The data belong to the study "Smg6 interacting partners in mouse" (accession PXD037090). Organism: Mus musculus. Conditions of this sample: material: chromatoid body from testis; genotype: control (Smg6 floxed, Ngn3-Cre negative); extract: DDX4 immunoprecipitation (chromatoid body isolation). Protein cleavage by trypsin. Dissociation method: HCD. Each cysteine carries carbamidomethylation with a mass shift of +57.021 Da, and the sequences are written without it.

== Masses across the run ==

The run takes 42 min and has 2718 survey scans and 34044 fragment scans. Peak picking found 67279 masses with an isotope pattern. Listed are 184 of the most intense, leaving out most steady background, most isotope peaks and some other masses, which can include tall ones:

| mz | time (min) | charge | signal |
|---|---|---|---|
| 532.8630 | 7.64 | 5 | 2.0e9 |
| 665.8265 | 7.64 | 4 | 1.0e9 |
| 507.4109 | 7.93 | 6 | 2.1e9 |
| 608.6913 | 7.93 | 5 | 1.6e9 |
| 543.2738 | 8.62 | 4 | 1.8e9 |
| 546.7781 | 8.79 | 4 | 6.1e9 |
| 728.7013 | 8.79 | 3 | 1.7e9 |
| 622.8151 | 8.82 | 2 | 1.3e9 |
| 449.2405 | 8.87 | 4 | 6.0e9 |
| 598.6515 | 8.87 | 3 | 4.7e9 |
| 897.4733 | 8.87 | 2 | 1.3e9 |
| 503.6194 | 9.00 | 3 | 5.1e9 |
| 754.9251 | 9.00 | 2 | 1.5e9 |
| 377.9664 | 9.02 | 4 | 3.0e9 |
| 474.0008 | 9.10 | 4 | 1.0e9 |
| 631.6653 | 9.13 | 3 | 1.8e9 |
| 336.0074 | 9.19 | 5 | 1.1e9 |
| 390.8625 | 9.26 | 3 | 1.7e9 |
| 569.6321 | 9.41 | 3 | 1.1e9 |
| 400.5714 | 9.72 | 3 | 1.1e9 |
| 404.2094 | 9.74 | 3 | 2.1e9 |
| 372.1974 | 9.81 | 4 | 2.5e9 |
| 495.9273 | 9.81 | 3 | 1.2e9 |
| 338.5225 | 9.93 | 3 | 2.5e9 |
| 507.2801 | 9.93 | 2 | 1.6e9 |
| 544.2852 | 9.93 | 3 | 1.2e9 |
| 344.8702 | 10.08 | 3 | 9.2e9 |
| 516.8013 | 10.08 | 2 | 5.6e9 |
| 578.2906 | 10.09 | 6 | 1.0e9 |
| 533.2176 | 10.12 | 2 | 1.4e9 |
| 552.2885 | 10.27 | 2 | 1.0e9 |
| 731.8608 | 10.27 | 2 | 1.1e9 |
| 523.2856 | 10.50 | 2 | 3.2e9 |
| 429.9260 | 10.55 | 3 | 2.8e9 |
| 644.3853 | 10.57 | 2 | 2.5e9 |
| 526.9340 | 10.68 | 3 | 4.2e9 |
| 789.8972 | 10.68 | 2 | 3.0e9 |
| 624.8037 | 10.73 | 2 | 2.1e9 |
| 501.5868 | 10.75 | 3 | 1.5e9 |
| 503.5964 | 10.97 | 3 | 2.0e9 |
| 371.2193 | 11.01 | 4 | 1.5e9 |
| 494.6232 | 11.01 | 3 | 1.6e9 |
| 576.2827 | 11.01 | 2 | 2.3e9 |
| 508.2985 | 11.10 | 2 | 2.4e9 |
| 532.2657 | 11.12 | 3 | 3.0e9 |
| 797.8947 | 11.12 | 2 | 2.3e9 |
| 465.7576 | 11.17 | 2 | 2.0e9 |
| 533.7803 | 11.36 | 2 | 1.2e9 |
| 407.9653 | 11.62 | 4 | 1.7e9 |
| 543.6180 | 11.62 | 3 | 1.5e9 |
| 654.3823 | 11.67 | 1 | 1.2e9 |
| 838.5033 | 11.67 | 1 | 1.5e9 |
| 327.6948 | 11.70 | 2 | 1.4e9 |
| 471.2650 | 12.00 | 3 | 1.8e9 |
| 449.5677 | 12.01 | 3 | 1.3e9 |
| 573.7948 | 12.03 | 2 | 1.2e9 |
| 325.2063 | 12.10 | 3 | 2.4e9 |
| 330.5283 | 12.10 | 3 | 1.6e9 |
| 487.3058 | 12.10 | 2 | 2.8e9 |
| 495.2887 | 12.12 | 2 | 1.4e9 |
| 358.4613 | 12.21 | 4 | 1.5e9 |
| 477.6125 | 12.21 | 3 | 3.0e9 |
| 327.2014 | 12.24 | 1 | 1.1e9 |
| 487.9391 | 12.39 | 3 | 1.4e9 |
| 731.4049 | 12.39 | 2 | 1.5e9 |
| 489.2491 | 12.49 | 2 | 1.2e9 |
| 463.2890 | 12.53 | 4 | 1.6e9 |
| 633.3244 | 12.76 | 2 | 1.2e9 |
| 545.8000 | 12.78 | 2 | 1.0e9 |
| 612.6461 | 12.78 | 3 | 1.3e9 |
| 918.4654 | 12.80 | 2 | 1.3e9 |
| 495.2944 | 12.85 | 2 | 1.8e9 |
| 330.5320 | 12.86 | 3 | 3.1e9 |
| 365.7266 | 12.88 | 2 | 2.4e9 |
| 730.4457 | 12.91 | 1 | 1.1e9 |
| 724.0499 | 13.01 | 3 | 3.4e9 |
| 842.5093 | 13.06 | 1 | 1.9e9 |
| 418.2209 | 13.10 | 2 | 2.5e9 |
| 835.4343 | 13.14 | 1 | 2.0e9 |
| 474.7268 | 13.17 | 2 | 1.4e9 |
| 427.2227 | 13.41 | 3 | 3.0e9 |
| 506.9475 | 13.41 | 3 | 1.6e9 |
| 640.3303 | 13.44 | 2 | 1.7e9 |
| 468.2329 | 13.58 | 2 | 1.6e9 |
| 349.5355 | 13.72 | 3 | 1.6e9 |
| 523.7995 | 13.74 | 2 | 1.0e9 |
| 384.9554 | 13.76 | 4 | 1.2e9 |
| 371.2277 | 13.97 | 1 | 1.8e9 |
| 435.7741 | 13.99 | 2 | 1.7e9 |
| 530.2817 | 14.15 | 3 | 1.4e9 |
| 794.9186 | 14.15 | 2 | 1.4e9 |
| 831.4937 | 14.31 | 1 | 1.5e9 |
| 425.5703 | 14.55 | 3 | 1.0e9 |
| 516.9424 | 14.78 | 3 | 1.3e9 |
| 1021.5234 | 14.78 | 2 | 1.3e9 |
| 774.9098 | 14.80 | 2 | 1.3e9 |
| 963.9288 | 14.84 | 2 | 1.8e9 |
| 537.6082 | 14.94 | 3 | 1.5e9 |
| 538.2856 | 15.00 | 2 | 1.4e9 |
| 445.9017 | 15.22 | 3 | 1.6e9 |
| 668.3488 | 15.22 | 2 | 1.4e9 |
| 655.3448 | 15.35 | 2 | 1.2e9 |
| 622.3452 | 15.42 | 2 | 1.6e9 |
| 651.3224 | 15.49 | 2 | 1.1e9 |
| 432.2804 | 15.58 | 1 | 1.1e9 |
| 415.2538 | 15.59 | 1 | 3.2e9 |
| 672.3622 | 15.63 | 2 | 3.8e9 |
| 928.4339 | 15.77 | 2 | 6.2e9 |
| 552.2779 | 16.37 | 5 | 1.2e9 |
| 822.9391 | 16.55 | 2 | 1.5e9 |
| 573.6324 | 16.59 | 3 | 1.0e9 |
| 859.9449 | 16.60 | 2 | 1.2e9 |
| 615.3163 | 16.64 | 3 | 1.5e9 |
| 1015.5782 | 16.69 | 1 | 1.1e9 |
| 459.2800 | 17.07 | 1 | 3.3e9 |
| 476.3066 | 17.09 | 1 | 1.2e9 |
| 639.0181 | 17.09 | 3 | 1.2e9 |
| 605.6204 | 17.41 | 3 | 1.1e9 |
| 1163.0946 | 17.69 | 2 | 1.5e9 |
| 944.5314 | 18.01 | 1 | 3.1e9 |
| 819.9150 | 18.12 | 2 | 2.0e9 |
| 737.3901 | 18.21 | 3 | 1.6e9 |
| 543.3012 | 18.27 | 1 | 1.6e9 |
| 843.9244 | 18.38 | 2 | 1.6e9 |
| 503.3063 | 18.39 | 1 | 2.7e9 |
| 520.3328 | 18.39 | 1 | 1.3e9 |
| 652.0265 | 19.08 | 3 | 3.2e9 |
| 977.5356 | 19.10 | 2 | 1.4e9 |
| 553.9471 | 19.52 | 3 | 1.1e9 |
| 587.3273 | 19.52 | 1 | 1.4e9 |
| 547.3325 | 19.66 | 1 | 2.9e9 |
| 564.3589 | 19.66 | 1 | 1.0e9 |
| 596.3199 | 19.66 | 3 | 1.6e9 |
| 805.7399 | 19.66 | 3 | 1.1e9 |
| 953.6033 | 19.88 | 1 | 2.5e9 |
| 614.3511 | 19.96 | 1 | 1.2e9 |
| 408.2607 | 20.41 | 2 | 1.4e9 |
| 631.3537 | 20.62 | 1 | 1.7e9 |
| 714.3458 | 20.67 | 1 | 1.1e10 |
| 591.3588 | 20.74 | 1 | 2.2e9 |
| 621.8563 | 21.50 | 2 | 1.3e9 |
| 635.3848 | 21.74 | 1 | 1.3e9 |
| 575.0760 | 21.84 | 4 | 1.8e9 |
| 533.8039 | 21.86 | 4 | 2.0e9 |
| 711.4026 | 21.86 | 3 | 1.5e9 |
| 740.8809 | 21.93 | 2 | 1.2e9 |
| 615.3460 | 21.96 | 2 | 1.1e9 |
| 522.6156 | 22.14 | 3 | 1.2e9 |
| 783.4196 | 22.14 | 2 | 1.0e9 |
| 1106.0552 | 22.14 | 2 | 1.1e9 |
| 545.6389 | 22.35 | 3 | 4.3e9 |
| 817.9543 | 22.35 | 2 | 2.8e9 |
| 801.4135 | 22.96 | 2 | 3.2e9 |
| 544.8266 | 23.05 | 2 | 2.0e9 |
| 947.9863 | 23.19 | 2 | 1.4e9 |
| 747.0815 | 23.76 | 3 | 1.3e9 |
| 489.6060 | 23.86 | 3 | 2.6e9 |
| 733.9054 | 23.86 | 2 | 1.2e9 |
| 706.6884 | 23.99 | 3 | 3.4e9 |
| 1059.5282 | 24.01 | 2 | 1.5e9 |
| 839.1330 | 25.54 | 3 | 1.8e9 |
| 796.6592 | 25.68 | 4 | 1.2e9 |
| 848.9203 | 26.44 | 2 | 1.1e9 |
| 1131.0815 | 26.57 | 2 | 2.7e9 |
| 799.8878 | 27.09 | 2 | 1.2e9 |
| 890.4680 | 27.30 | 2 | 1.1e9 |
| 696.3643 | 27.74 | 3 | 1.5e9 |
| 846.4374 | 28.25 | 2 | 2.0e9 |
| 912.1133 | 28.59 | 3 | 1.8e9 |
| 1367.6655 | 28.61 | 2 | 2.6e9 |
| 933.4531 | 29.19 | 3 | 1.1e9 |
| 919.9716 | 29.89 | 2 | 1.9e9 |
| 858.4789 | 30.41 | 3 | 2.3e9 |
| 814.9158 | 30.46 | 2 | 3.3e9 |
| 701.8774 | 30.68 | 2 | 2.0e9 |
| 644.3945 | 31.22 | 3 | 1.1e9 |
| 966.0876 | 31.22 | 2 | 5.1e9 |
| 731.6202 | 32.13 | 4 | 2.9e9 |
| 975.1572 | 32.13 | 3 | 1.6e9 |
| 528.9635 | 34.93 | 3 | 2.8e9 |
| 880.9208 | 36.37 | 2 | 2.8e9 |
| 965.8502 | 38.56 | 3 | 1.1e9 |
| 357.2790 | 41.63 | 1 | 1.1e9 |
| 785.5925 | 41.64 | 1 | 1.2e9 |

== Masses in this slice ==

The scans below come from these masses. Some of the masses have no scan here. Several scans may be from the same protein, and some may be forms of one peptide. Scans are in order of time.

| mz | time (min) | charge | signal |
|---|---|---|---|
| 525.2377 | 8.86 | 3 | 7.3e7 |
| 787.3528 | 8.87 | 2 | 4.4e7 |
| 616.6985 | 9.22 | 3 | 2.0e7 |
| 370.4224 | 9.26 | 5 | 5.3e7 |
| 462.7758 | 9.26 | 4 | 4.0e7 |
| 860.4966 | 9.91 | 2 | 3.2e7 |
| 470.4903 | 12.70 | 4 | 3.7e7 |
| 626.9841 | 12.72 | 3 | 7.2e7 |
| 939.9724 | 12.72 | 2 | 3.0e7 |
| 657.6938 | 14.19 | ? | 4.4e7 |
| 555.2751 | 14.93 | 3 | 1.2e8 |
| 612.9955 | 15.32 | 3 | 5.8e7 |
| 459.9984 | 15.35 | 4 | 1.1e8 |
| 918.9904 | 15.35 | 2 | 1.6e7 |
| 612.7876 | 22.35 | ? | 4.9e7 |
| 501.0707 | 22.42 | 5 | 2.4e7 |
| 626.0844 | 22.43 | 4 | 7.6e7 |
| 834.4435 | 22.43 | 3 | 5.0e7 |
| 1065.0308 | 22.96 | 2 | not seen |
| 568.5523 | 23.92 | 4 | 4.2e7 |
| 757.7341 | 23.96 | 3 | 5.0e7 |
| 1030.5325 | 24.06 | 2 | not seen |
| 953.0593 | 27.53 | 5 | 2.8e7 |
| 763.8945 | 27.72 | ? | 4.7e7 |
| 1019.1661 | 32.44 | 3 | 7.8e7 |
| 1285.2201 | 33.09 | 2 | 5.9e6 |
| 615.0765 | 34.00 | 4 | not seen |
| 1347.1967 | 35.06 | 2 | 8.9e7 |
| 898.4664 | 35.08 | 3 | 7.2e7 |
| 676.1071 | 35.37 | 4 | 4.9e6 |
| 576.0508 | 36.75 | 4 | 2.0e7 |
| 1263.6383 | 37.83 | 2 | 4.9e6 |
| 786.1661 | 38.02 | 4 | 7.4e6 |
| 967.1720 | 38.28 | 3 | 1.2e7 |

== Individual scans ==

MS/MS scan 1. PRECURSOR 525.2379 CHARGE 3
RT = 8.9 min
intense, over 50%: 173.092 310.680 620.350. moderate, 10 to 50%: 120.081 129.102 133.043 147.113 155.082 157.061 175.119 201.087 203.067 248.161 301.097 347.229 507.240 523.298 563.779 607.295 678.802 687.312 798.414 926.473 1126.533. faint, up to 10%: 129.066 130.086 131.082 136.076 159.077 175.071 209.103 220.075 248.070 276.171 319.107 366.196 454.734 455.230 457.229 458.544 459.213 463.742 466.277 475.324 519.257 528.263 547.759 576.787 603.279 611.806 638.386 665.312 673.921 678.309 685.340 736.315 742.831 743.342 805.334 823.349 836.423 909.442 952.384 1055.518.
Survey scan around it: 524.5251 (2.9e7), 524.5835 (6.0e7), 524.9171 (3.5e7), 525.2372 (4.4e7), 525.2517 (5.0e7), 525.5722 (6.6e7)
Top hit: AECSAEQCYKVTK (confidence 0.99)
Protein: NADP-dependent malic enzyme (Me1, P06801)
Matched peaks:
- 129.102: y1-H2O
- 130.086: y1-NH3
- 133.043: immonium C(cam)
- 136.076: immonium Y
- 147.113: y1
- 173.092: a2
- 201.087: b2
- 248.161: y2
- 301.097: internal CSA-H2O
- 319.107: internal CSA
- 347.229: y3
- 454.734: y7-H2O^2+
- 455.230: y7-NH3^2+
- 458.544: y11^3+
- 463.742: y7^2+
- 475.324: y4
- 519.257: y8-H2O^2+
- 528.263: y8^2+
- 563.779: y9^2+
- 607.295: y10^2+
- 638.386: y5
- 678.309: y11-H2O^2+
- 678.802: y11-NH3^2+
- 687.312: y11^2+
- 742.831: y12-H2O^2+
- 798.414: y6
- 909.442: y7-NH3
- 926.473: y7
- 1055.518: y8
Another precursor seems to contribute: SDFKEESEPGYKR (3+, m/z 524.58): y1 175.119, b2 203.067, y3 466.277, y4 523.298, y5 620.350, b6 736.315, b7 823.349, y7 836.423, b8 952.384

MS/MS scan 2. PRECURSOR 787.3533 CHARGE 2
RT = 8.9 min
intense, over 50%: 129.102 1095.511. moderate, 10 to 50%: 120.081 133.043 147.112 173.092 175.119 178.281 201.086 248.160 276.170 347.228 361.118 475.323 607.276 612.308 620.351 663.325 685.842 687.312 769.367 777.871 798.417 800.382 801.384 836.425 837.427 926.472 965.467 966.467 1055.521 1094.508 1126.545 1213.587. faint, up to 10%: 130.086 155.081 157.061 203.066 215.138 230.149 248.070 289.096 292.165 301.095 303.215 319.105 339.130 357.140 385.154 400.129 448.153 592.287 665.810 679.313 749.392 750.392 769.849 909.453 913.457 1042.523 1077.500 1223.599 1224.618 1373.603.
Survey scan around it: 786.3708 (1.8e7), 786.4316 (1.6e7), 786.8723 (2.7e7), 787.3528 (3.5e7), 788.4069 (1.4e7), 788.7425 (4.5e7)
Same neutral mass as scan 1, at another charge and at about the same time. Shared peaks include scan 1's y1, y2, y3, y4, y6, y7, y8 and y11^2+.
Top hit: AECSAEQCYKVTK (confidence 0.99)
Protein: NADP-dependent malic enzyme (Me1, P06801)
Matched peaks:
- 129.102: y1-H2O
- 130.086: y1-NH3
- 133.043: immonium C(cam)
- 147.112: y1
- 173.092: a2
- 201.086: b2
- 230.149: y2-H2O
- 248.160: y2
- 301.095: internal CSA-H2O
- 319.105: internal CSA
- 347.228: y3
- 361.118: b3
- 448.153: b4
- 475.323: y4
- 687.312: y11^2+
- 798.417: y6
- 909.453: y7-NH3
- 926.472: y7
- 1055.521: y8
- 1126.545: y9
- 1213.587: y10
- 1373.603: y11
Another precursor seems to contribute: SDFKEESEPGYKR (2+, m/z 786.37): y1 175.119, b2 203.066, y2 303.215, y5 620.351, y6 749.392, y7 836.425, y8 965.467, y9 1094.508

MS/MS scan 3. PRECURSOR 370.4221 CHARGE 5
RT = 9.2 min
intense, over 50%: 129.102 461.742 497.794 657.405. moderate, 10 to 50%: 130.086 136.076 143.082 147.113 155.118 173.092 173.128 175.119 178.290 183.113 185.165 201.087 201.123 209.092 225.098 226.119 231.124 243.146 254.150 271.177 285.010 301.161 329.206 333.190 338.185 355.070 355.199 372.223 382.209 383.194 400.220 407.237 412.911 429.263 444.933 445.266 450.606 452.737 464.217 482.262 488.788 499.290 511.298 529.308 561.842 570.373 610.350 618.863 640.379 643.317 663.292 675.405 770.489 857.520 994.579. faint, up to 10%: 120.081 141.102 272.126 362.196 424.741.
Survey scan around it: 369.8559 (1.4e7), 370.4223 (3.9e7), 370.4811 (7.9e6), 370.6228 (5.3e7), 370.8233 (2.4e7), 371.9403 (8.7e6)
Top hit: KAAEVLNKHSLSGRPLK (confidence 0.99)
Protein: Heterogeneous nuclear ribonucleoprotein M (Hnrnpm, Q9D0E1)
Matched peaks:
- 129.102: y1-H2O
- 130.086: y1-NH3
- 143.082: internal AA
- 147.113: y1
- 173.092: internal AE-CO
- 173.128: internal SL-CO
- 183.113: b2-NH3
- 201.087: internal AE
- 201.123: internal SL
- 225.098: internal HS
- 243.146: internal NK
- 254.150: b3-NH3
- 271.177: b3
- 272.126: internal AAE
- 301.161: internal SGR
- 329.206: y6^2+
- 338.185: internal HSL
- 355.199: b7-NH3^2+
- 372.223: a4
- 382.209: b4-H2O
- 383.194: b4-NH3
- 400.220: b4
- 412.911: y11^3+
- 429.263: y8^2+
- 450.606: y12^3+
- 482.262: b5-NH3
- 488.788: y9-H2O^2+
- 497.794: y9^2+
- 499.290: b5
- 561.842: y10^2+
- 570.373: y5
- 610.350: y11-NH3^2+
- 618.863: y11^2+
- 640.379: y6-NH3
- 657.405: y6
- 675.405: y12^2+
- 770.489: y7
- 857.520: y8
- 994.579: y9

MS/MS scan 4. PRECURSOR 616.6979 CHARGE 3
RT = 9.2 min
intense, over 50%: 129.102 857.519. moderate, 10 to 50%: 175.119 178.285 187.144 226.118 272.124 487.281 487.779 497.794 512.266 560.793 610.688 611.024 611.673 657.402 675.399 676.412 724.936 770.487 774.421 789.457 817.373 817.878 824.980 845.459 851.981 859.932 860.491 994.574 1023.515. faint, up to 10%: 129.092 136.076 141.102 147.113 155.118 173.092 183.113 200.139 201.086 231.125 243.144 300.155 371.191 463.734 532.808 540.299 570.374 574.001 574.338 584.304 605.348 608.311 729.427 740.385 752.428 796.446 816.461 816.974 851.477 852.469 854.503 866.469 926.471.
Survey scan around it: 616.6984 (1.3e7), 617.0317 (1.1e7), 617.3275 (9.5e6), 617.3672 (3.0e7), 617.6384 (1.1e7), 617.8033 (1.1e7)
The same neutral mass as scan 3, at another charge and at about the same time. Shared peaks include that scan's y1, y5, y6, y7, y8, y9, y9^2+ and y12^2+.
Top hit: KAAEVLNKHSLSGRPLK (confidence 0.99)
Protein: Heterogeneous nuclear ribonucleoprotein M (Hnrnpm, Q9D0E1)
Matched peaks:
- 129.102: y1-H2O
- 147.113: y1
- 173.092: internal AE-CO
- 183.113: b2-NH3
- 200.139: b2
- 201.086: internal AE
- 243.144: internal NK
- 272.124: internal AAE
- 300.155: internal AEV
- 371.191: internal AAEV
- 487.281: b9-H2O^2+
- 487.779: b9-NH3^2+
- 497.794: y9^2+
- 570.374: y5
- 574.001: y16^3+
- 574.338: y16^3+ M+1
- 610.688: precursor-H2O^3+
- 611.024: precursor-NH3^3+
- 657.402: y6
- 675.399: y12^2+
- 724.936: y13^2+
- 770.487: y7
- 789.457: y14^2+
- 816.461: y15-NH3^2+
- 824.980: y15^2+
- 851.477: b16^2+
- 851.981: y16-NH3^2+
- 854.503: b8
- 857.519: y8
- 860.491: y16^2+
- 994.574: y9

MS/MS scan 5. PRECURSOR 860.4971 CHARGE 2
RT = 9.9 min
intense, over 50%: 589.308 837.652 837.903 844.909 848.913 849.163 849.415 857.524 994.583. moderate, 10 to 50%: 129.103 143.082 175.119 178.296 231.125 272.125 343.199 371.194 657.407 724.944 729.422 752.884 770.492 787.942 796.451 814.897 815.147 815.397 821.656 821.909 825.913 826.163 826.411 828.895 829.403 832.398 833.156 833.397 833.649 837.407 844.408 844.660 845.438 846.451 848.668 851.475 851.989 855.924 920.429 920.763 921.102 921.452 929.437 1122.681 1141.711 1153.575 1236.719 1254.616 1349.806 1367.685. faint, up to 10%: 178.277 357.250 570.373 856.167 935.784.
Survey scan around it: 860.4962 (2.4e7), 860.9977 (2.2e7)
Relative to scan 4, the neutral mass is about 128.09 Da lighter. Recurring here: scan 4's y5, y6, y7, y8, y9 and y13^2+.
Top hit: AAEVLNKHSLSGRPLK (confidence 0.99)
Protein: Heterogeneous nuclear ribonucleoprotein M (Hnrnpm, Q9D0E1)
Matched peaks:
- 129.103: y1-H2O
- 143.082: b2
- 272.125: b3
- 343.199: a4
- 357.250: y3
- 371.194: b4
- 570.373: y5
- 657.407: y6
- 724.944: y13^2+
- 770.492: y7
- 846.451: b8-NH3
- 851.989: precursor-NH3^2+
- 857.524: y8
- 994.583: y9
- 1122.681: y10
- 1236.719: y11
- 1349.806: y12

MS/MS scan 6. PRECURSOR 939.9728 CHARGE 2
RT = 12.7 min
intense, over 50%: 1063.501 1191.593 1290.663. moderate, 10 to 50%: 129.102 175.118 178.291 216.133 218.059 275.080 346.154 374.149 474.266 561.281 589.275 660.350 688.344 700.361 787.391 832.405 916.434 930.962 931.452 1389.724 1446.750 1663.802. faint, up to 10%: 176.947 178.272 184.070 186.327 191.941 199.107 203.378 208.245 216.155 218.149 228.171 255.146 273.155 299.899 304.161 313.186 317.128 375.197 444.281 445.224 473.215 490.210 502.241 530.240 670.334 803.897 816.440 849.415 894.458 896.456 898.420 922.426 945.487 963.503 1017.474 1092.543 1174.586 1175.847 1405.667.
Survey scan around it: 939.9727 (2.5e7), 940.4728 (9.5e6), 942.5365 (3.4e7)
Top hit: SKGCGVVKFESPEVAER (confidence 0.99)
Protein: Heterogeneous nuclear ribonucleoprotein M (Hnrnpm, Q9D0E1)
Matched peaks:
- 175.118: y1
- 199.107: b2-NH3
- 216.133: b2
- 218.059: internal GC
- 228.171: internal VK
- 255.146: b3-H2O
- 273.155: b3
- 275.080: internal GCG
- 304.161: y2
- 317.128: internal CGV
- 346.154: internal KGC
- 374.149: internal GCGV
- 375.197: y3
- 474.266: y4
- 490.210: b5
- 561.281: a6
- 589.275: b6
- 660.350: a7
- 670.334: b7-H2O
- 688.344: b7
- 700.361: y6
- 787.391: y7
- 803.897: y14^2+
- 816.440: b8
- 832.405: y15^2+
- 896.456: y16^2+
- 898.420: y8-H2O
- 916.434: y8
- 930.962: precursor-H2O^2+
- 931.452: precursor-NH3^2+
- 945.487: b9-H2O
- 963.503: b9
- 1063.501: y9
- 1092.543: b10
- 1191.593: y10
- 1290.663: y11
- 1389.724: y12
- 1405.667: b13
- 1446.750: y13
- 1663.802: y15

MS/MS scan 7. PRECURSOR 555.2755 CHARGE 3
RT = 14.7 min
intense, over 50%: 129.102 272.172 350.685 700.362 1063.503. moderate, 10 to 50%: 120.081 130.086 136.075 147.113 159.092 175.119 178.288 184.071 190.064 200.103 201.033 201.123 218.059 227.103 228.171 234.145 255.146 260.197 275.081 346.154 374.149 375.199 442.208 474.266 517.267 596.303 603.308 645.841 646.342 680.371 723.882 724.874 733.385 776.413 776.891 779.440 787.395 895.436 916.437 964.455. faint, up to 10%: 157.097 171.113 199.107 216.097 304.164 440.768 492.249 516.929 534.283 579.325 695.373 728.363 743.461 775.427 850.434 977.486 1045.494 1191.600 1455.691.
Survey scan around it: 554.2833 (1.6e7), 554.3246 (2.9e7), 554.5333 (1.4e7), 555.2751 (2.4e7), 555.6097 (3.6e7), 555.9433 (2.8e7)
Relative to scan 6, this peptide measures about 215.13 Da lighter. The peaks in common include scan 6's y2, y3, y4, y6, y7, y8, y9 and y10. Shifted by that mass: scan 6's b5 to 275.081 (b3 here), b6 to 374.149 (b4 here).
Top hit: GCGVVKFESPEVAER (confidence 0.99)
Protein: Heterogeneous nuclear ribonucleoprotein M (Hnrnpm, Q9D0E1)
Matched peaks:
- 120.081: immonium F
- 129.102: internal GV-CO
- 157.097: internal GV
- 171.113: internal VA
- 175.119: y1
- 190.064: a2
- 199.107: internal PE-CO
- 218.059: b2
- 227.103: internal PE
- 228.171: internal VK
- 275.081: b3
- 304.164: y2
- 346.154: a4
- 350.685: y6^2+
- 374.149: b4
- 375.199: y3
- 474.266: y4
- 492.249: internal KFES
- 596.303: y10^2+
- 603.308: y5
- 645.841: y11^2+
- 646.342: y11^2+ M+1
- 695.373: y12^2+
- 700.362: y6
- 723.882: y13^2+
- 787.395: y7
- 916.437: y8
- 964.455: b9
- 1045.494: y9-H2O
- 1063.503: y9
- 1191.600: y10

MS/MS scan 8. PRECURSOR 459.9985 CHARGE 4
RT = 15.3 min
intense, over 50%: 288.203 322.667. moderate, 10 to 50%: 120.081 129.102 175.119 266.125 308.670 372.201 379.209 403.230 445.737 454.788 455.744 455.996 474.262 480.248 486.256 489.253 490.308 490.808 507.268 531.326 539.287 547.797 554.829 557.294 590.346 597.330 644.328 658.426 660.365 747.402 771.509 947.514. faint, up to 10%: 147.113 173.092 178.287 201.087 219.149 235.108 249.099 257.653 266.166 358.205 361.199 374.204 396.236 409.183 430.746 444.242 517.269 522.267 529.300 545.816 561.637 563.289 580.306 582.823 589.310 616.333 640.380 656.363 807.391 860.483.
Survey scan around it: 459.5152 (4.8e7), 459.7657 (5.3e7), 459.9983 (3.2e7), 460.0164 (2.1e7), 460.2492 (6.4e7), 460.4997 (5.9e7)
Top hit: HQLQHVFSLSEKDLR (confidence 0.99)
Protein: Zinc finger MYND domain-containing protein 10 (Zmynd10, Q99ML0)
Matched peaks:
- 120.081: immonium F
- 175.119: y1
- 235.108: internal FS
- 249.099: b2-NH3
- 257.653: y4-NH3^2+
- 266.125: b2
- 266.166: y4^2+
- 288.203: y2
- 322.667: b5^2+
- 361.199: b3-H2O
- 372.201: b6^2+
- 374.204: y6^2+
- 379.209: b3
- 403.230: y3
- 430.746: y7^2+
- 444.242: y11^3+
- 445.737: b7^2+
- 455.744: precursor-NH3^4+
- 455.996: precursor-NH3^4+ M+1
- 474.262: y8^2+
- 480.248: b8-H2O^2+
- 486.256: internal EKDL
- 489.253: b8^2+
- 507.268: b4
- 517.269: b13^3+
- 531.326: y4
- 539.287: y9-NH3^2+
- 547.797: y9^2+
- 580.306: b10-H2O^2+
- 589.310: b10^2+
- 597.330: y10^2+
- 616.333: a5
- 644.328: b5
- 660.365: y5
- 747.402: y6
- 860.483: y7
- 947.514: y8

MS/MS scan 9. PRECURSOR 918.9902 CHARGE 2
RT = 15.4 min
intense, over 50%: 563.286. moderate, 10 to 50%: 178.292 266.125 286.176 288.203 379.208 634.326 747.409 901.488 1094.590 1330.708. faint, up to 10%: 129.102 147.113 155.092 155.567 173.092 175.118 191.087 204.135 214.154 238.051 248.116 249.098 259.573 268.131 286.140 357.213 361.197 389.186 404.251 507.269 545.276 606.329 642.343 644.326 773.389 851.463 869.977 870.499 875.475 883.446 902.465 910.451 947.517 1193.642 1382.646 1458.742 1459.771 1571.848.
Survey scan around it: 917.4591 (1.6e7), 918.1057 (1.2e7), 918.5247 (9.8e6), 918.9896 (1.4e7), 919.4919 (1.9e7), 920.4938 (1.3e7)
Same neutral mass as scan 8, at another charge and at about the same time. The peaks in common include scan 8's b2, b3, b4, b5, y1, y2, y6 and y8.
Top hit: HQLQHVFSLSEKDLR (confidence 0.99)
Protein: Zinc finger MYND domain-containing protein 10 (Zmynd10, Q99ML0)
Matched peaks:
- 175.118: y1
- 248.116: b2-H2O
- 249.098: b2-NH3
- 266.125: b2
- 288.203: y2
- 357.213: internal KDL
- 361.197: b3-H2O
- 379.208: b3
- 507.269: b4
- 644.326: b5
- 747.409: y6
- 947.517: y8
- 1094.590: y9
- 1193.642: y10
- 1330.708: y11
- 1571.848: y13

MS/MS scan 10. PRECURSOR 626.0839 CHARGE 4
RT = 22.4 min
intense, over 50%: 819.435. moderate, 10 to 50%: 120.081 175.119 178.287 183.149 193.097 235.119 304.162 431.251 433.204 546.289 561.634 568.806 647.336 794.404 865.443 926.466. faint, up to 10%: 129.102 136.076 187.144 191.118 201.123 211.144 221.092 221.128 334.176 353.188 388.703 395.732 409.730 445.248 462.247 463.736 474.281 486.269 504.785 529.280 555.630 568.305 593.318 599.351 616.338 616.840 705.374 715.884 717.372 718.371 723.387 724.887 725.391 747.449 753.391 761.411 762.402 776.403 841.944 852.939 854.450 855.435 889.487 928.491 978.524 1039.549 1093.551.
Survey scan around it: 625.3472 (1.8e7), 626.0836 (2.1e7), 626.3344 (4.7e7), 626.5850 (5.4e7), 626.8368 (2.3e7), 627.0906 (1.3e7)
Top hit: GYLLTRDPHLNKDLAFTLEER (confidence 0.99)
Protein: NADP-dependent malic enzyme (Me1, P06801)
Matched peaks:
- 120.081: immonium F
- 136.076: immonium Y
- 175.119: y1
- 193.097: a2
- 221.092: b2
- 235.119: internal PH
- 304.162: y2
- 334.176: b3
- 388.703: y6-H2O^2+
- 433.204: y3
- 462.247: internal PHLN
- 486.269: internal LTRD
- 529.280: y13^3+
- 546.289: y4
- 561.634: y14^3+
- 647.336: y5
- 715.884: y12-H2O^2+
- 723.387: y18^3+
- 724.887: y12^2+
- 725.391: y12^2+ M+1
- 753.391: b13-H2O^2+
- 762.402: b13^2+
- 776.403: b20^3+
- 794.404: y6
- 819.435: b7
- 841.944: y14^2+
- 865.443: y7
- 978.524: y8
- 1093.551: y9

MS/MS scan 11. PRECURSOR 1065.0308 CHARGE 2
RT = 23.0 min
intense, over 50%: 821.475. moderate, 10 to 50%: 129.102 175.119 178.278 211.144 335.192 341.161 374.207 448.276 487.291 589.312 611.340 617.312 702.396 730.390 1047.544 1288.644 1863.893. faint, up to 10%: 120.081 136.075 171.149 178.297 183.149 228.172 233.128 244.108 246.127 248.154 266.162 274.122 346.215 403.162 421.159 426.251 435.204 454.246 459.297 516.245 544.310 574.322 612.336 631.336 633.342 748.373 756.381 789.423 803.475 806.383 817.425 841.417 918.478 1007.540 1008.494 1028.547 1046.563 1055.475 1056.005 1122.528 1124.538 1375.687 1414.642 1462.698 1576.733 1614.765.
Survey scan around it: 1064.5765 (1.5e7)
Top hit: HKSSLNSSPWSGLMALGNSR (confidence 0.90)
Protein: Dolichyl-diphosphooligosaccharide--protein glycosyltransferase subunit STT3B (Stt3b, Q3TDQ1)
Matched peaks:
- 175.119: y1
- 248.154: b2-H2O
- 266.162: b2
- 748.373: y7
- 841.417: b8
- 918.478: y9
- 1124.538: b10
- 1288.644: y12
- 1375.687: y13
- 1462.698: y14
- 1576.733: y15
- 1863.893: y18

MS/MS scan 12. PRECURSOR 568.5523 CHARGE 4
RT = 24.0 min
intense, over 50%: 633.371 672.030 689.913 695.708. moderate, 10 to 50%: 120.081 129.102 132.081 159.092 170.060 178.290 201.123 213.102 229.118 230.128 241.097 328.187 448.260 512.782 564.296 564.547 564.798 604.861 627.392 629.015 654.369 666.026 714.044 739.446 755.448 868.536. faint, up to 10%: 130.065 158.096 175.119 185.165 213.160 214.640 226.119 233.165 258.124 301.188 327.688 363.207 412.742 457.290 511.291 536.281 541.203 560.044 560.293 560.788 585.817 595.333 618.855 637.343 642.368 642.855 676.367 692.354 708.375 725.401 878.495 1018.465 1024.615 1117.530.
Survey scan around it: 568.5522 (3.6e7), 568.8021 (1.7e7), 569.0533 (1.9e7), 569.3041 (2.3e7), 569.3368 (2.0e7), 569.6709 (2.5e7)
Top hit: WAETYRLDVLEAVAPERPR (confidence 0.99)
Protein: Zinc finger MYND domain-containing protein 10 (Zmynd10, Q99ML0)
Matched peaks:
- 159.092: immonium W
- 175.119: y1
- 214.640: y3^2+
- 230.128: a2
- 258.124: b2
- 327.688: y5^2+
- 328.187: internal LDV
- 363.207: y6^2+
- 412.742: y7^2+
- 448.260: y8^2+
- 512.782: y9^2+
- 564.296: precursor-NH3^4+
- 564.547: precursor-NH3^4+ M+1
- 564.798: precursor-NH3^4+ M+2
- 595.333: y15^3+
- 618.855: y11^2+
- 629.015: y16^3+
- 637.343: y5-NH3
- 654.369: y5
- 672.030: y17^3+
- 676.367: y12^2+
- 695.708: y18^3+
- 708.375: y6-NH3
- 725.401: y6
- 1018.465: b8-NH3
- 1117.530: b9-NH3

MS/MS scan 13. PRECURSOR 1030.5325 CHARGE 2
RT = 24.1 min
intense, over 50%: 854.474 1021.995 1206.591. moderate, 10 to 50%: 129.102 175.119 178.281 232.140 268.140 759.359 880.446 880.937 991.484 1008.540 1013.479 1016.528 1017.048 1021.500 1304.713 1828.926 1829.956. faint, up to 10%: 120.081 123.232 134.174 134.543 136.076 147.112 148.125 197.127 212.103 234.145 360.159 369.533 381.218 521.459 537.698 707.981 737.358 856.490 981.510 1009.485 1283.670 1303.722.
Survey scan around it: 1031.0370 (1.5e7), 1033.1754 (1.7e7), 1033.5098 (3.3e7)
Top hit: GRAIFASGSPFDPVTLPDGR (confidence 0.60); alternatively other (confidence 0.40)
Protein: NADP-dependent malic enzyme (Me1, P06801), if the peptide is right
Matched peaks:
- 120.081: immonium F
- 175.119: y1
- 197.127: internal PV
- 232.140: y2
- 268.140: b3-NH3
- 854.474: y8
- 1206.591: b12
- 1828.926: b18

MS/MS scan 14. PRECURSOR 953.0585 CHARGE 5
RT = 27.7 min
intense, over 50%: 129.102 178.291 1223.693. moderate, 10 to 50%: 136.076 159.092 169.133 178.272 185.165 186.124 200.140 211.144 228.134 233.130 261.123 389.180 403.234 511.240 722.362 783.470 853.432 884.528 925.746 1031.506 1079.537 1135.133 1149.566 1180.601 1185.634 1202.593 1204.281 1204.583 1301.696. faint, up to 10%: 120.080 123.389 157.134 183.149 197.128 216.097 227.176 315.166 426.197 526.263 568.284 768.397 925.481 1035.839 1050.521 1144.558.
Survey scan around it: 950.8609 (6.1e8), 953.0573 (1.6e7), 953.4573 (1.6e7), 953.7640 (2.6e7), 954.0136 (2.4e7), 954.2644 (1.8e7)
Top hit: no confident match

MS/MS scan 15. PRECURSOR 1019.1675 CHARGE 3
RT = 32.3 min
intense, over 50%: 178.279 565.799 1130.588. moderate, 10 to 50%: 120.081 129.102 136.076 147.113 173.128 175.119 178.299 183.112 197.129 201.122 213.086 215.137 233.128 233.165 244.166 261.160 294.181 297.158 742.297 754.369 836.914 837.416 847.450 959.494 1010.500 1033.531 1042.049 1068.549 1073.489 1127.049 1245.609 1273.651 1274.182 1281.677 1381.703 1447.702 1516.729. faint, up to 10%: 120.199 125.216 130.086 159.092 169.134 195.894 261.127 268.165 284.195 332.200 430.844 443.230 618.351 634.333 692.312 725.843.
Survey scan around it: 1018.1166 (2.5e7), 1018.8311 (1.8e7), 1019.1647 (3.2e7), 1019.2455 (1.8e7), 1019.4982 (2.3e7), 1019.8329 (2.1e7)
Top hit: unassigned

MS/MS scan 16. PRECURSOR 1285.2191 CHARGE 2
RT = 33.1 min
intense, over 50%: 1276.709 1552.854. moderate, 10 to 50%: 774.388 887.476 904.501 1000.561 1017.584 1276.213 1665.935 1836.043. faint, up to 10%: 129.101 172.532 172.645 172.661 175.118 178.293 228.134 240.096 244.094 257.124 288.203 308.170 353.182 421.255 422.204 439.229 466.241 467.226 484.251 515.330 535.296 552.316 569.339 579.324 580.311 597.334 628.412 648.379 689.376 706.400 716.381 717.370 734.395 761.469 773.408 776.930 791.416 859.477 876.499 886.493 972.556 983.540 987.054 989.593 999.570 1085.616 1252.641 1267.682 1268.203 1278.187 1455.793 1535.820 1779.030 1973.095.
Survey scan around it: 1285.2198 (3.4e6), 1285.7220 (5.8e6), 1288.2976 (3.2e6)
Top hit: QQLNIHGLLPPCIISQELQVLR (confidence 0.99)
Protein: NADP-dependent malic enzyme (Me1, P06801)
Matched peaks:
- 175.118: y1
- 228.134: internal LN
- 240.096: b2-NH3
- 257.124: b2
- 288.203: y2
- 308.170: internal IHG
- 353.182: b3-NH3
- 421.255: internal IHGL
- 466.241: b4-H2O
- 467.226: b4-NH3
- 484.251: b4
- 515.330: y4
- 569.339: a5
- 579.324: b5-H2O
- 580.311: b5-NH3
- 597.334: b5
- 628.412: y5
- 706.400: a6
- 716.381: b6-H2O
- 717.370: b6-NH3
- 734.395: b6
- 773.408: b7-H2O
- 774.388: b7-NH3
- 776.930: y13^2+
- 791.416: b7
- 876.499: a8
- 886.493: b8-H2O
- 887.476: b8-NH3
- 904.501: b8
- 972.556: y8
- 987.054: y17^2+
- 989.593: a9
- 999.570: b9-H2O
- 1000.561: b9-NH3
- 1017.584: b9
- 1276.213: precursor-H2O^2+
- 1276.709: precursor-NH3^2+
- 1455.793: y12
- 1535.820: y13-NH3
- 1552.854: y13
- 1665.935: y14
- 1779.030: y15
- 1836.043: y16
- 1973.095: y17

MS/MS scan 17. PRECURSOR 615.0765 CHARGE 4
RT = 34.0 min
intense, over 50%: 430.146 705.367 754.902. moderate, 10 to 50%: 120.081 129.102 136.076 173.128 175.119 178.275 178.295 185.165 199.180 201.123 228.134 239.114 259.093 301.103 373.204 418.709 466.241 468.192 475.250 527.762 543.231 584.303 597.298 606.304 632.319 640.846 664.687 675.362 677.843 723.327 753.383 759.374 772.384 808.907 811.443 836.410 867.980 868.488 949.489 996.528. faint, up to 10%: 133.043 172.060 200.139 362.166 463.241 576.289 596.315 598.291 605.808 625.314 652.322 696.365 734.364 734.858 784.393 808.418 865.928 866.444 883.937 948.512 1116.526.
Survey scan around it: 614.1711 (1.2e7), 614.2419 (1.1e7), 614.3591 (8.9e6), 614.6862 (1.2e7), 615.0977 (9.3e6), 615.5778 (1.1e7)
Top hit: THNLPCLLVELLEHSPWSRR (confidence 0.99)
Protein: Zinc finger MYND domain-containing protein 10 (Zmynd10, Q99ML0)
Matched peaks:
- 133.043: immonium C(cam)
- 175.119: y1
- 200.139: internal NL-CO
- 228.134: internal NL
- 239.114: b2
- 362.166: b6^2+
- 418.709: b7^2+
- 463.241: y7^2+
- 466.241: b4
- 475.250: b8^2+
- 527.762: y8^2+
- 584.303: y9^2+
- 640.846: y10^2+
- 664.687: y16^3+
- 696.365: y11-H2O^2+
- 705.367: y11^2+
- 723.327: b6
- 754.902: y12^2+
- 808.418: a7
- 811.443: y13^2+
- 836.410: b7
- 867.980: y14^2+
- 868.488: y14^2+ M+1
- 949.489: b8
- 996.528: y16^2+

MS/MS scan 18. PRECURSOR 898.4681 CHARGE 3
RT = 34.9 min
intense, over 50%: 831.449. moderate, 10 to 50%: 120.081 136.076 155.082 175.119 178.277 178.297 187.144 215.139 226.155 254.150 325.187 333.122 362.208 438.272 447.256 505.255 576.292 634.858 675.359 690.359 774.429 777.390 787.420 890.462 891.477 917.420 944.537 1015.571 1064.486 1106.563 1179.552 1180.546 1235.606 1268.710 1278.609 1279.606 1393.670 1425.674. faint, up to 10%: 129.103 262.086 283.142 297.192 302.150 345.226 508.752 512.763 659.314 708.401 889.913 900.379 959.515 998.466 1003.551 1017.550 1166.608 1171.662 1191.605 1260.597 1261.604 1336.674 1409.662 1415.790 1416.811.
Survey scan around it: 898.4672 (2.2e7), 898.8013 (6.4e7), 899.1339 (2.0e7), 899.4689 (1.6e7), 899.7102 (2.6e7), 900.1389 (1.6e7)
Top hit: TLFPGQGNNSYVFPGVALGVVACGLR (confidence 0.99)
Protein: NADP-dependent malic enzyme (Me1, P06801)
Matched peaks:
- 120.081: immonium F
- 136.076: immonium Y
- 155.082: internal PG
- 175.119: y1
- 187.144: a2
- 215.139: b2
- 254.150: internal PGV
- 283.142: internal PGQ
- 302.150: internal FPG
- 325.187: internal PGVA
- 345.226: y3
- 362.208: b3
- 438.272: internal PGVAL
- 505.255: y4
- 576.292: y5
- 634.858: y13^2+
- 675.359: y6
- 708.401: y14^2+
- 774.429: y7
- 831.449: y8
- 944.537: y9
- 998.466: b10-H2O
- 1015.571: y10
- 1166.608: y23^2+
- 1171.662: y12
- 1179.552: b11
- 1180.546: b11 M+1
- 1260.597: b12-H2O
- 1261.604: b12-H2O M+1
- 1268.710: y13
- 1278.609: b12
- 1279.606: b12 M+1
- 1415.790: y14
- 1425.674: b13

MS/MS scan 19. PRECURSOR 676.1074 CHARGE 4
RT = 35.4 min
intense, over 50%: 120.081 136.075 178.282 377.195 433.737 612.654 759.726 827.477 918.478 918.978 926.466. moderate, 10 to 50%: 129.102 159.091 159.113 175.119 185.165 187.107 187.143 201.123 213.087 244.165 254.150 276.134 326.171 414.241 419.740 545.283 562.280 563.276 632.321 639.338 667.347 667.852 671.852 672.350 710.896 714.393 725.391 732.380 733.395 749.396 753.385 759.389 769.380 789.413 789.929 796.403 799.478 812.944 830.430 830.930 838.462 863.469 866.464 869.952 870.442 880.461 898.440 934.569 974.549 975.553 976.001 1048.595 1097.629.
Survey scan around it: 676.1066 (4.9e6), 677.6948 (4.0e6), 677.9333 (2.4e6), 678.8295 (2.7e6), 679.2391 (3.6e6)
Top hit: MLRTHNLPCLLVELLEHSPWSR (confidence 0.99)
Protein: Zinc finger MYND domain-containing protein 10 (Zmynd10, Q99ML0)
Matched peaks:
- 159.091: immonium W
- 175.119: y1
- 201.123: b3^2+
- 377.195: b6^2+
- 433.737: b7^2+
- 545.283: y4
- 562.280: b9^2+
- 612.654: y15^3+
- 632.321: y5
- 639.338: b5
- 667.852: y11-H2O^2+
- 671.852: precursor-NH3^4+
- 725.391: a6
- 733.395: y12^2+
- 753.385: b6
- 769.380: y6
- 789.413: b13^2+
- 789.929: y13^2+
- 866.464: b7
- 869.952: y14^2+
- 918.478: y15^2+
- 918.978: y15^2+ M+1

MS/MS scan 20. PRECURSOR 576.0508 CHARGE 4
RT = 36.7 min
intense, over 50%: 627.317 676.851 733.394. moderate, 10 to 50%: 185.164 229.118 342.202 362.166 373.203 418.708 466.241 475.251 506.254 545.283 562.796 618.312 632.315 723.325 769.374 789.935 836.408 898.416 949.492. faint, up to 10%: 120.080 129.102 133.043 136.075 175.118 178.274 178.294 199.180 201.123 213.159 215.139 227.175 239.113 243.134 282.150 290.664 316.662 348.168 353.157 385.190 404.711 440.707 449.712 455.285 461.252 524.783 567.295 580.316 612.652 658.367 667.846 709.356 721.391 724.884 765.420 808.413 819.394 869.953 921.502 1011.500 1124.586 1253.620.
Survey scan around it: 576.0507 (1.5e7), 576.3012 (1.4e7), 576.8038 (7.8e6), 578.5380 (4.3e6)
Against scan 17, this peptide measures about 156.10 Da lighter. The peaks in common include that scan's b4, b6, b6^2+, b7, b7^2+, b8, b8^2+ and y1. Moved by the same mass, divided by the ion's charge: scan 17's y7^2+ to 385.190 (y6^2+ here), y8^2+ to 449.712 (y7^2+ here), y9^2+ to 506.254 (y8^2+ here), y10^2+ to 562.796 (y9^2+ here), y11^2+ to 627.317 (y10^2+ here).
Top hit: THNLPCLLVELLEHSPWSR (confidence 0.99)
Protein: Zinc finger MYND domain-containing protein 10 (Zmynd10, Q99ML0)
Matched peaks:
- 133.043: immonium C(cam)
- 175.118: y1
- 185.164: internal LV-CO
- 199.180: internal LL-CO
- 201.123: internal VE-CO
- 213.159: internal LV
- 215.139: internal EL-CO
- 227.175: internal LL
- 229.118: internal VE
- 239.113: b2
- 243.134: internal EL
- 282.150: b5^2+
- 316.662: y5^2+
- 342.202: internal LVE
- 353.157: b3
- 362.166: b6^2+
- 385.190: y6^2+
- 418.708: b7^2+
- 440.707: y7-H2O^2+
- 449.712: y7^2+
- 455.285: internal LLVE
- 466.241: b4
- 475.251: b8^2+
- 506.254: y8^2+
- 524.783: b9^2+
- 545.283: y4
- 562.796: y9^2+
- 612.652: y15^3+
- 618.312: y10-H2O^2+
- 627.317: y10^2+
- 632.315: y5
- 667.846: y11-H2O^2+
- 676.851: y11^2+
- 723.325: b6
- 724.884: y12-NH3^2+
- 733.394: y12^2+
- 769.374: y6
- 789.935: y13^2+
- 808.413: a7
- 836.408: b7
- 869.953: y14^2+
- 898.416: y7
- 921.502: a8
- 949.492: b8
- 1011.500: y8
- 1124.586: y9
- 1253.620: y10

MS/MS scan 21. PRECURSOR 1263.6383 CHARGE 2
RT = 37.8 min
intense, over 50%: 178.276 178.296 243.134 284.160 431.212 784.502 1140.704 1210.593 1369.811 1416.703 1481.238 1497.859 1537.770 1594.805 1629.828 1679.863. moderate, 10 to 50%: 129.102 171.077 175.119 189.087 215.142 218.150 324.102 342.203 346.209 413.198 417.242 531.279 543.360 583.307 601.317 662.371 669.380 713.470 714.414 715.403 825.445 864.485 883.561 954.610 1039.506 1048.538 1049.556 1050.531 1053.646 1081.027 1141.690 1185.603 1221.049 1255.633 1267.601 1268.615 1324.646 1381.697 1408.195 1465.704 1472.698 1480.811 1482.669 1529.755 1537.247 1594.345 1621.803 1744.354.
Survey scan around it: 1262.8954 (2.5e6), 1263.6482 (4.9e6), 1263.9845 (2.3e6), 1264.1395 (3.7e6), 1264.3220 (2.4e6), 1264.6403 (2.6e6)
Top hit: YCTFNDDIQGTASVAVAGLLAALR (confidence 0.90)
Protein: NADP-dependent malic enzyme (Me1, P06801)
Matched peaks:
- 175.119: y1
- 324.102: b2
- 543.360: y5
- 713.470: y7
- 784.502: y8
- 883.561: y9
- 954.610: y10
- 1140.704: y12
- 1369.811: y15
- 1497.859: y16

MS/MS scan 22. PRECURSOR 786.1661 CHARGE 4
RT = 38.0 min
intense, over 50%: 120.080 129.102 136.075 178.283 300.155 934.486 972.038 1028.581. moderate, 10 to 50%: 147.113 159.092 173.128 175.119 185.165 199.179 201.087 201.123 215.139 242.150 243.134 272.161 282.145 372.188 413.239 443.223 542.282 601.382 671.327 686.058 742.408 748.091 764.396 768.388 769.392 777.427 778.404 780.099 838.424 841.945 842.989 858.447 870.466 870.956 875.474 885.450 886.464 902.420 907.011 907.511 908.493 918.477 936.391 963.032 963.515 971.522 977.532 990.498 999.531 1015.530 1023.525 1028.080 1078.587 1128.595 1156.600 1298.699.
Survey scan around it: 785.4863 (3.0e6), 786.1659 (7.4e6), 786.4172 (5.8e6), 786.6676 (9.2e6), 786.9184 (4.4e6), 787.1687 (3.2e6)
Top hit: NKLSDQTVLFQGAGEAALGIAHLVVMAMEK (confidence 0.90)
Protein: NADP-dependent malic enzyme (Me1, P06801)
Matched peaks:
- 120.080: immonium F
- 129.102: y1-H2O
- 147.113: y1
- 242.150: internal ALG
- 769.392: b7-H2O
- 777.427: y15^2+
- 841.945: y16^2+
- 870.466: y17^2+
- 886.464: b8
- 934.486: y19^2+
- 999.531: b9
- 1128.595: y10
- 1298.699: y12

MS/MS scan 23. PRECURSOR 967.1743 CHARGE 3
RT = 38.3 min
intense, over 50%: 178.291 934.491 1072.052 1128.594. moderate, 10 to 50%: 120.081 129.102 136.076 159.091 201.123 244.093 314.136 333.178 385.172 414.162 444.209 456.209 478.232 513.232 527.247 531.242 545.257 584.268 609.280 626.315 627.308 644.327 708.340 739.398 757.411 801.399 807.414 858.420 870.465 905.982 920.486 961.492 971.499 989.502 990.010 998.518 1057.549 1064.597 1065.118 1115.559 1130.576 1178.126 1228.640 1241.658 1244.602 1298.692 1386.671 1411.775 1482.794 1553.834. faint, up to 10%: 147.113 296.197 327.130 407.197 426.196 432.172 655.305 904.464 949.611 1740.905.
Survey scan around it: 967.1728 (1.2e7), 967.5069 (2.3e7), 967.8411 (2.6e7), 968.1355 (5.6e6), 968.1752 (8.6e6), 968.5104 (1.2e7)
Relative to scan 22, the neutral mass is about 242.13 Da lighter. The peaks in common include scan 22's y1, y10, y12, y17^2+ and y19^2+. Moved by the same mass: that scan's b8 to 644.327 (b6 here), b9 to 757.411 (b7 here).
Top hit: LSDQTVLFQGAGEAALGIAHLVVMAMEK (confidence 0.99)
Protein: NADP-dependent malic enzyme (Me1, P06801)
Matched peaks:
- 120.081: immonium F
- 129.102: y1-H2O
- 147.113: y1
- 201.123: b2
- 244.093: internal DQ
- 407.197: y3
- 426.196: b4-H2O
- 432.172: internal SDQT
- 444.209: b4
- 478.232: y4
- 527.247: b5-H2O
- 545.257: b5
- 609.280: y5
- 626.315: b6-H2O
- 627.308: b6-NH3
- 644.327: b6
- 708.340: y6
- 739.398: b7-H2O
- 757.411: b7
- 807.414: y7
- 870.465: y17^2+
- 904.464: b8
- 905.982: y18^2+
- 920.486: y8
- 934.491: y19^2+
- 961.492: precursor-NH3^3+
- 989.502: y20-H2O^2+
- 990.010: y20-NH3^2+
- 998.518: y20^2+
- 1057.549: y9
- 1072.052: y21^2+
- 1128.594: y10
- 1178.126: y23^2+
- 1228.640: y24^2+
- 1241.658: y11
- 1298.692: y12
- 1411.775: y13
- 1482.794: y14
- 1553.834: y15

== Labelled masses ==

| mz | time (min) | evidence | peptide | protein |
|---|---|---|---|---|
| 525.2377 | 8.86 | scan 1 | AECSAEQCYKVTK | Me1 |
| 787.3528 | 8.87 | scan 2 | AECSAEQCYKVTK | Me1 |
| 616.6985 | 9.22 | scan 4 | KAAEVLNKHSLSGRPLK | Hnrnpm |
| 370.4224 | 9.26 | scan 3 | KAAEVLNKHSLSGRPLK | Hnrnpm |
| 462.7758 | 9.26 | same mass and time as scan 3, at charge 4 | KAAEVLNKHSLSGRPLK | Hnrnpm |
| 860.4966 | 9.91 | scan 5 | AAEVLNKHSLSGRPLK | Hnrnpm |
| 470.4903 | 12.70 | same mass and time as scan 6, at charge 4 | SKGCGVVKFESPEVAER | Hnrnpm |
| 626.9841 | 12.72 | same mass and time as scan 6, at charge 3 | SKGCGVVKFESPEVAER | Hnrnpm |
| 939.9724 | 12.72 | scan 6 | SKGCGVVKFESPEVAER | Hnrnpm |
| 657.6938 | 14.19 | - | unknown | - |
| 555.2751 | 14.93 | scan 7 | GCGVVKFESPEVAER | Hnrnpm |
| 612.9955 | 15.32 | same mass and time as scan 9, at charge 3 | HQLQHVFSLSEKDLR | Zmynd10 |
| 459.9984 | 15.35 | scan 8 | HQLQHVFSLSEKDLR | Zmynd10 |
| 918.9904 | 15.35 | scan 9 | HQLQHVFSLSEKDLR | Zmynd10 |
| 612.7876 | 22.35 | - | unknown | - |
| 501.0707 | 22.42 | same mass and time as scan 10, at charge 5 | GYLLTRDPHLNKDLAFTLEER | Me1 |
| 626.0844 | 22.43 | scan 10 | GYLLTRDPHLNKDLAFTLEER | Me1 |
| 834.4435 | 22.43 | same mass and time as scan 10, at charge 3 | GYLLTRDPHLNKDLAFTLEER | Me1 |
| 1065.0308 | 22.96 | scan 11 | HKSSLNSSPWSGLMALGNSR | Stt3b |
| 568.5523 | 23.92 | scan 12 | WAETYRLDVLEAVAPERPR | Zmynd10 |
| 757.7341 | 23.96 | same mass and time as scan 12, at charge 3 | WAETYRLDVLEAVAPERPR | Zmynd10 |
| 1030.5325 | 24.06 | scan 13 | GRAIFASGSPFDPVTLPDGR (uncertain) | Me1, if the peptide is right |
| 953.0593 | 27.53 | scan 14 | unknown | - |
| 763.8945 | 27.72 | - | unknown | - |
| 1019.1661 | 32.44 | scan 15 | unknown | - |
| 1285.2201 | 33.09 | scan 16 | QQLNIHGLLPPCIISQELQVLR | Me1 |
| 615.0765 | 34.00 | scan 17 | THNLPCLLVELLEHSPWSRR | Zmynd10 |
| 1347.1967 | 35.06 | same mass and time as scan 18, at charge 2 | TLFPGQGNNSYVFPGVALGVVACGLR | Me1 |
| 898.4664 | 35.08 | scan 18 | TLFPGQGNNSYVFPGVALGVVACGLR | Me1 |
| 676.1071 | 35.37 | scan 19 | MLRTHNLPCLLVELLEHSPWSR | Zmynd10 |
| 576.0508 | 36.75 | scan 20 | THNLPCLLVELLEHSPWSR | Zmynd10 |
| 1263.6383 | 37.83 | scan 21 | YCTFNDDIQGTASVAVAGLLAALR | Me1 |
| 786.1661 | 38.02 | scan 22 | NKLSDQTVLFQGAGEAALGIAHLVVMAMEK | Me1 |
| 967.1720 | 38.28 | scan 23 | LSDQTVLFQGAGEAALGIAHLVVMAMEK | Me1 |

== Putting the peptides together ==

- Scans 1, 2, 10, 16, 18, 21, 22 and 23: 7 peptides of NADP-dependent malic enzyme (Me1, P06801). These scans cover residues 15-57, 263-286, 290-319, 413-425 and 446-471 of its 572 residues. Scan 13 may belong here too.
- Scans 3, 4, 5, 6 and 7: 4 peptides of Heterogeneous nuclear ribonucleoprotein M (Hnrnpm, Q9D0E1). These scans cover residues 126-142 and 690-706 of its 729 residues.
- Scans 8, 9, 12, 17, 19 and 20: 5 peptides of Zinc finger MYND domain-containing protein 10 (Zmynd10, Q99ML0). These scans cover residues 209-231, 355-369 and 375-393 of its 440 residues.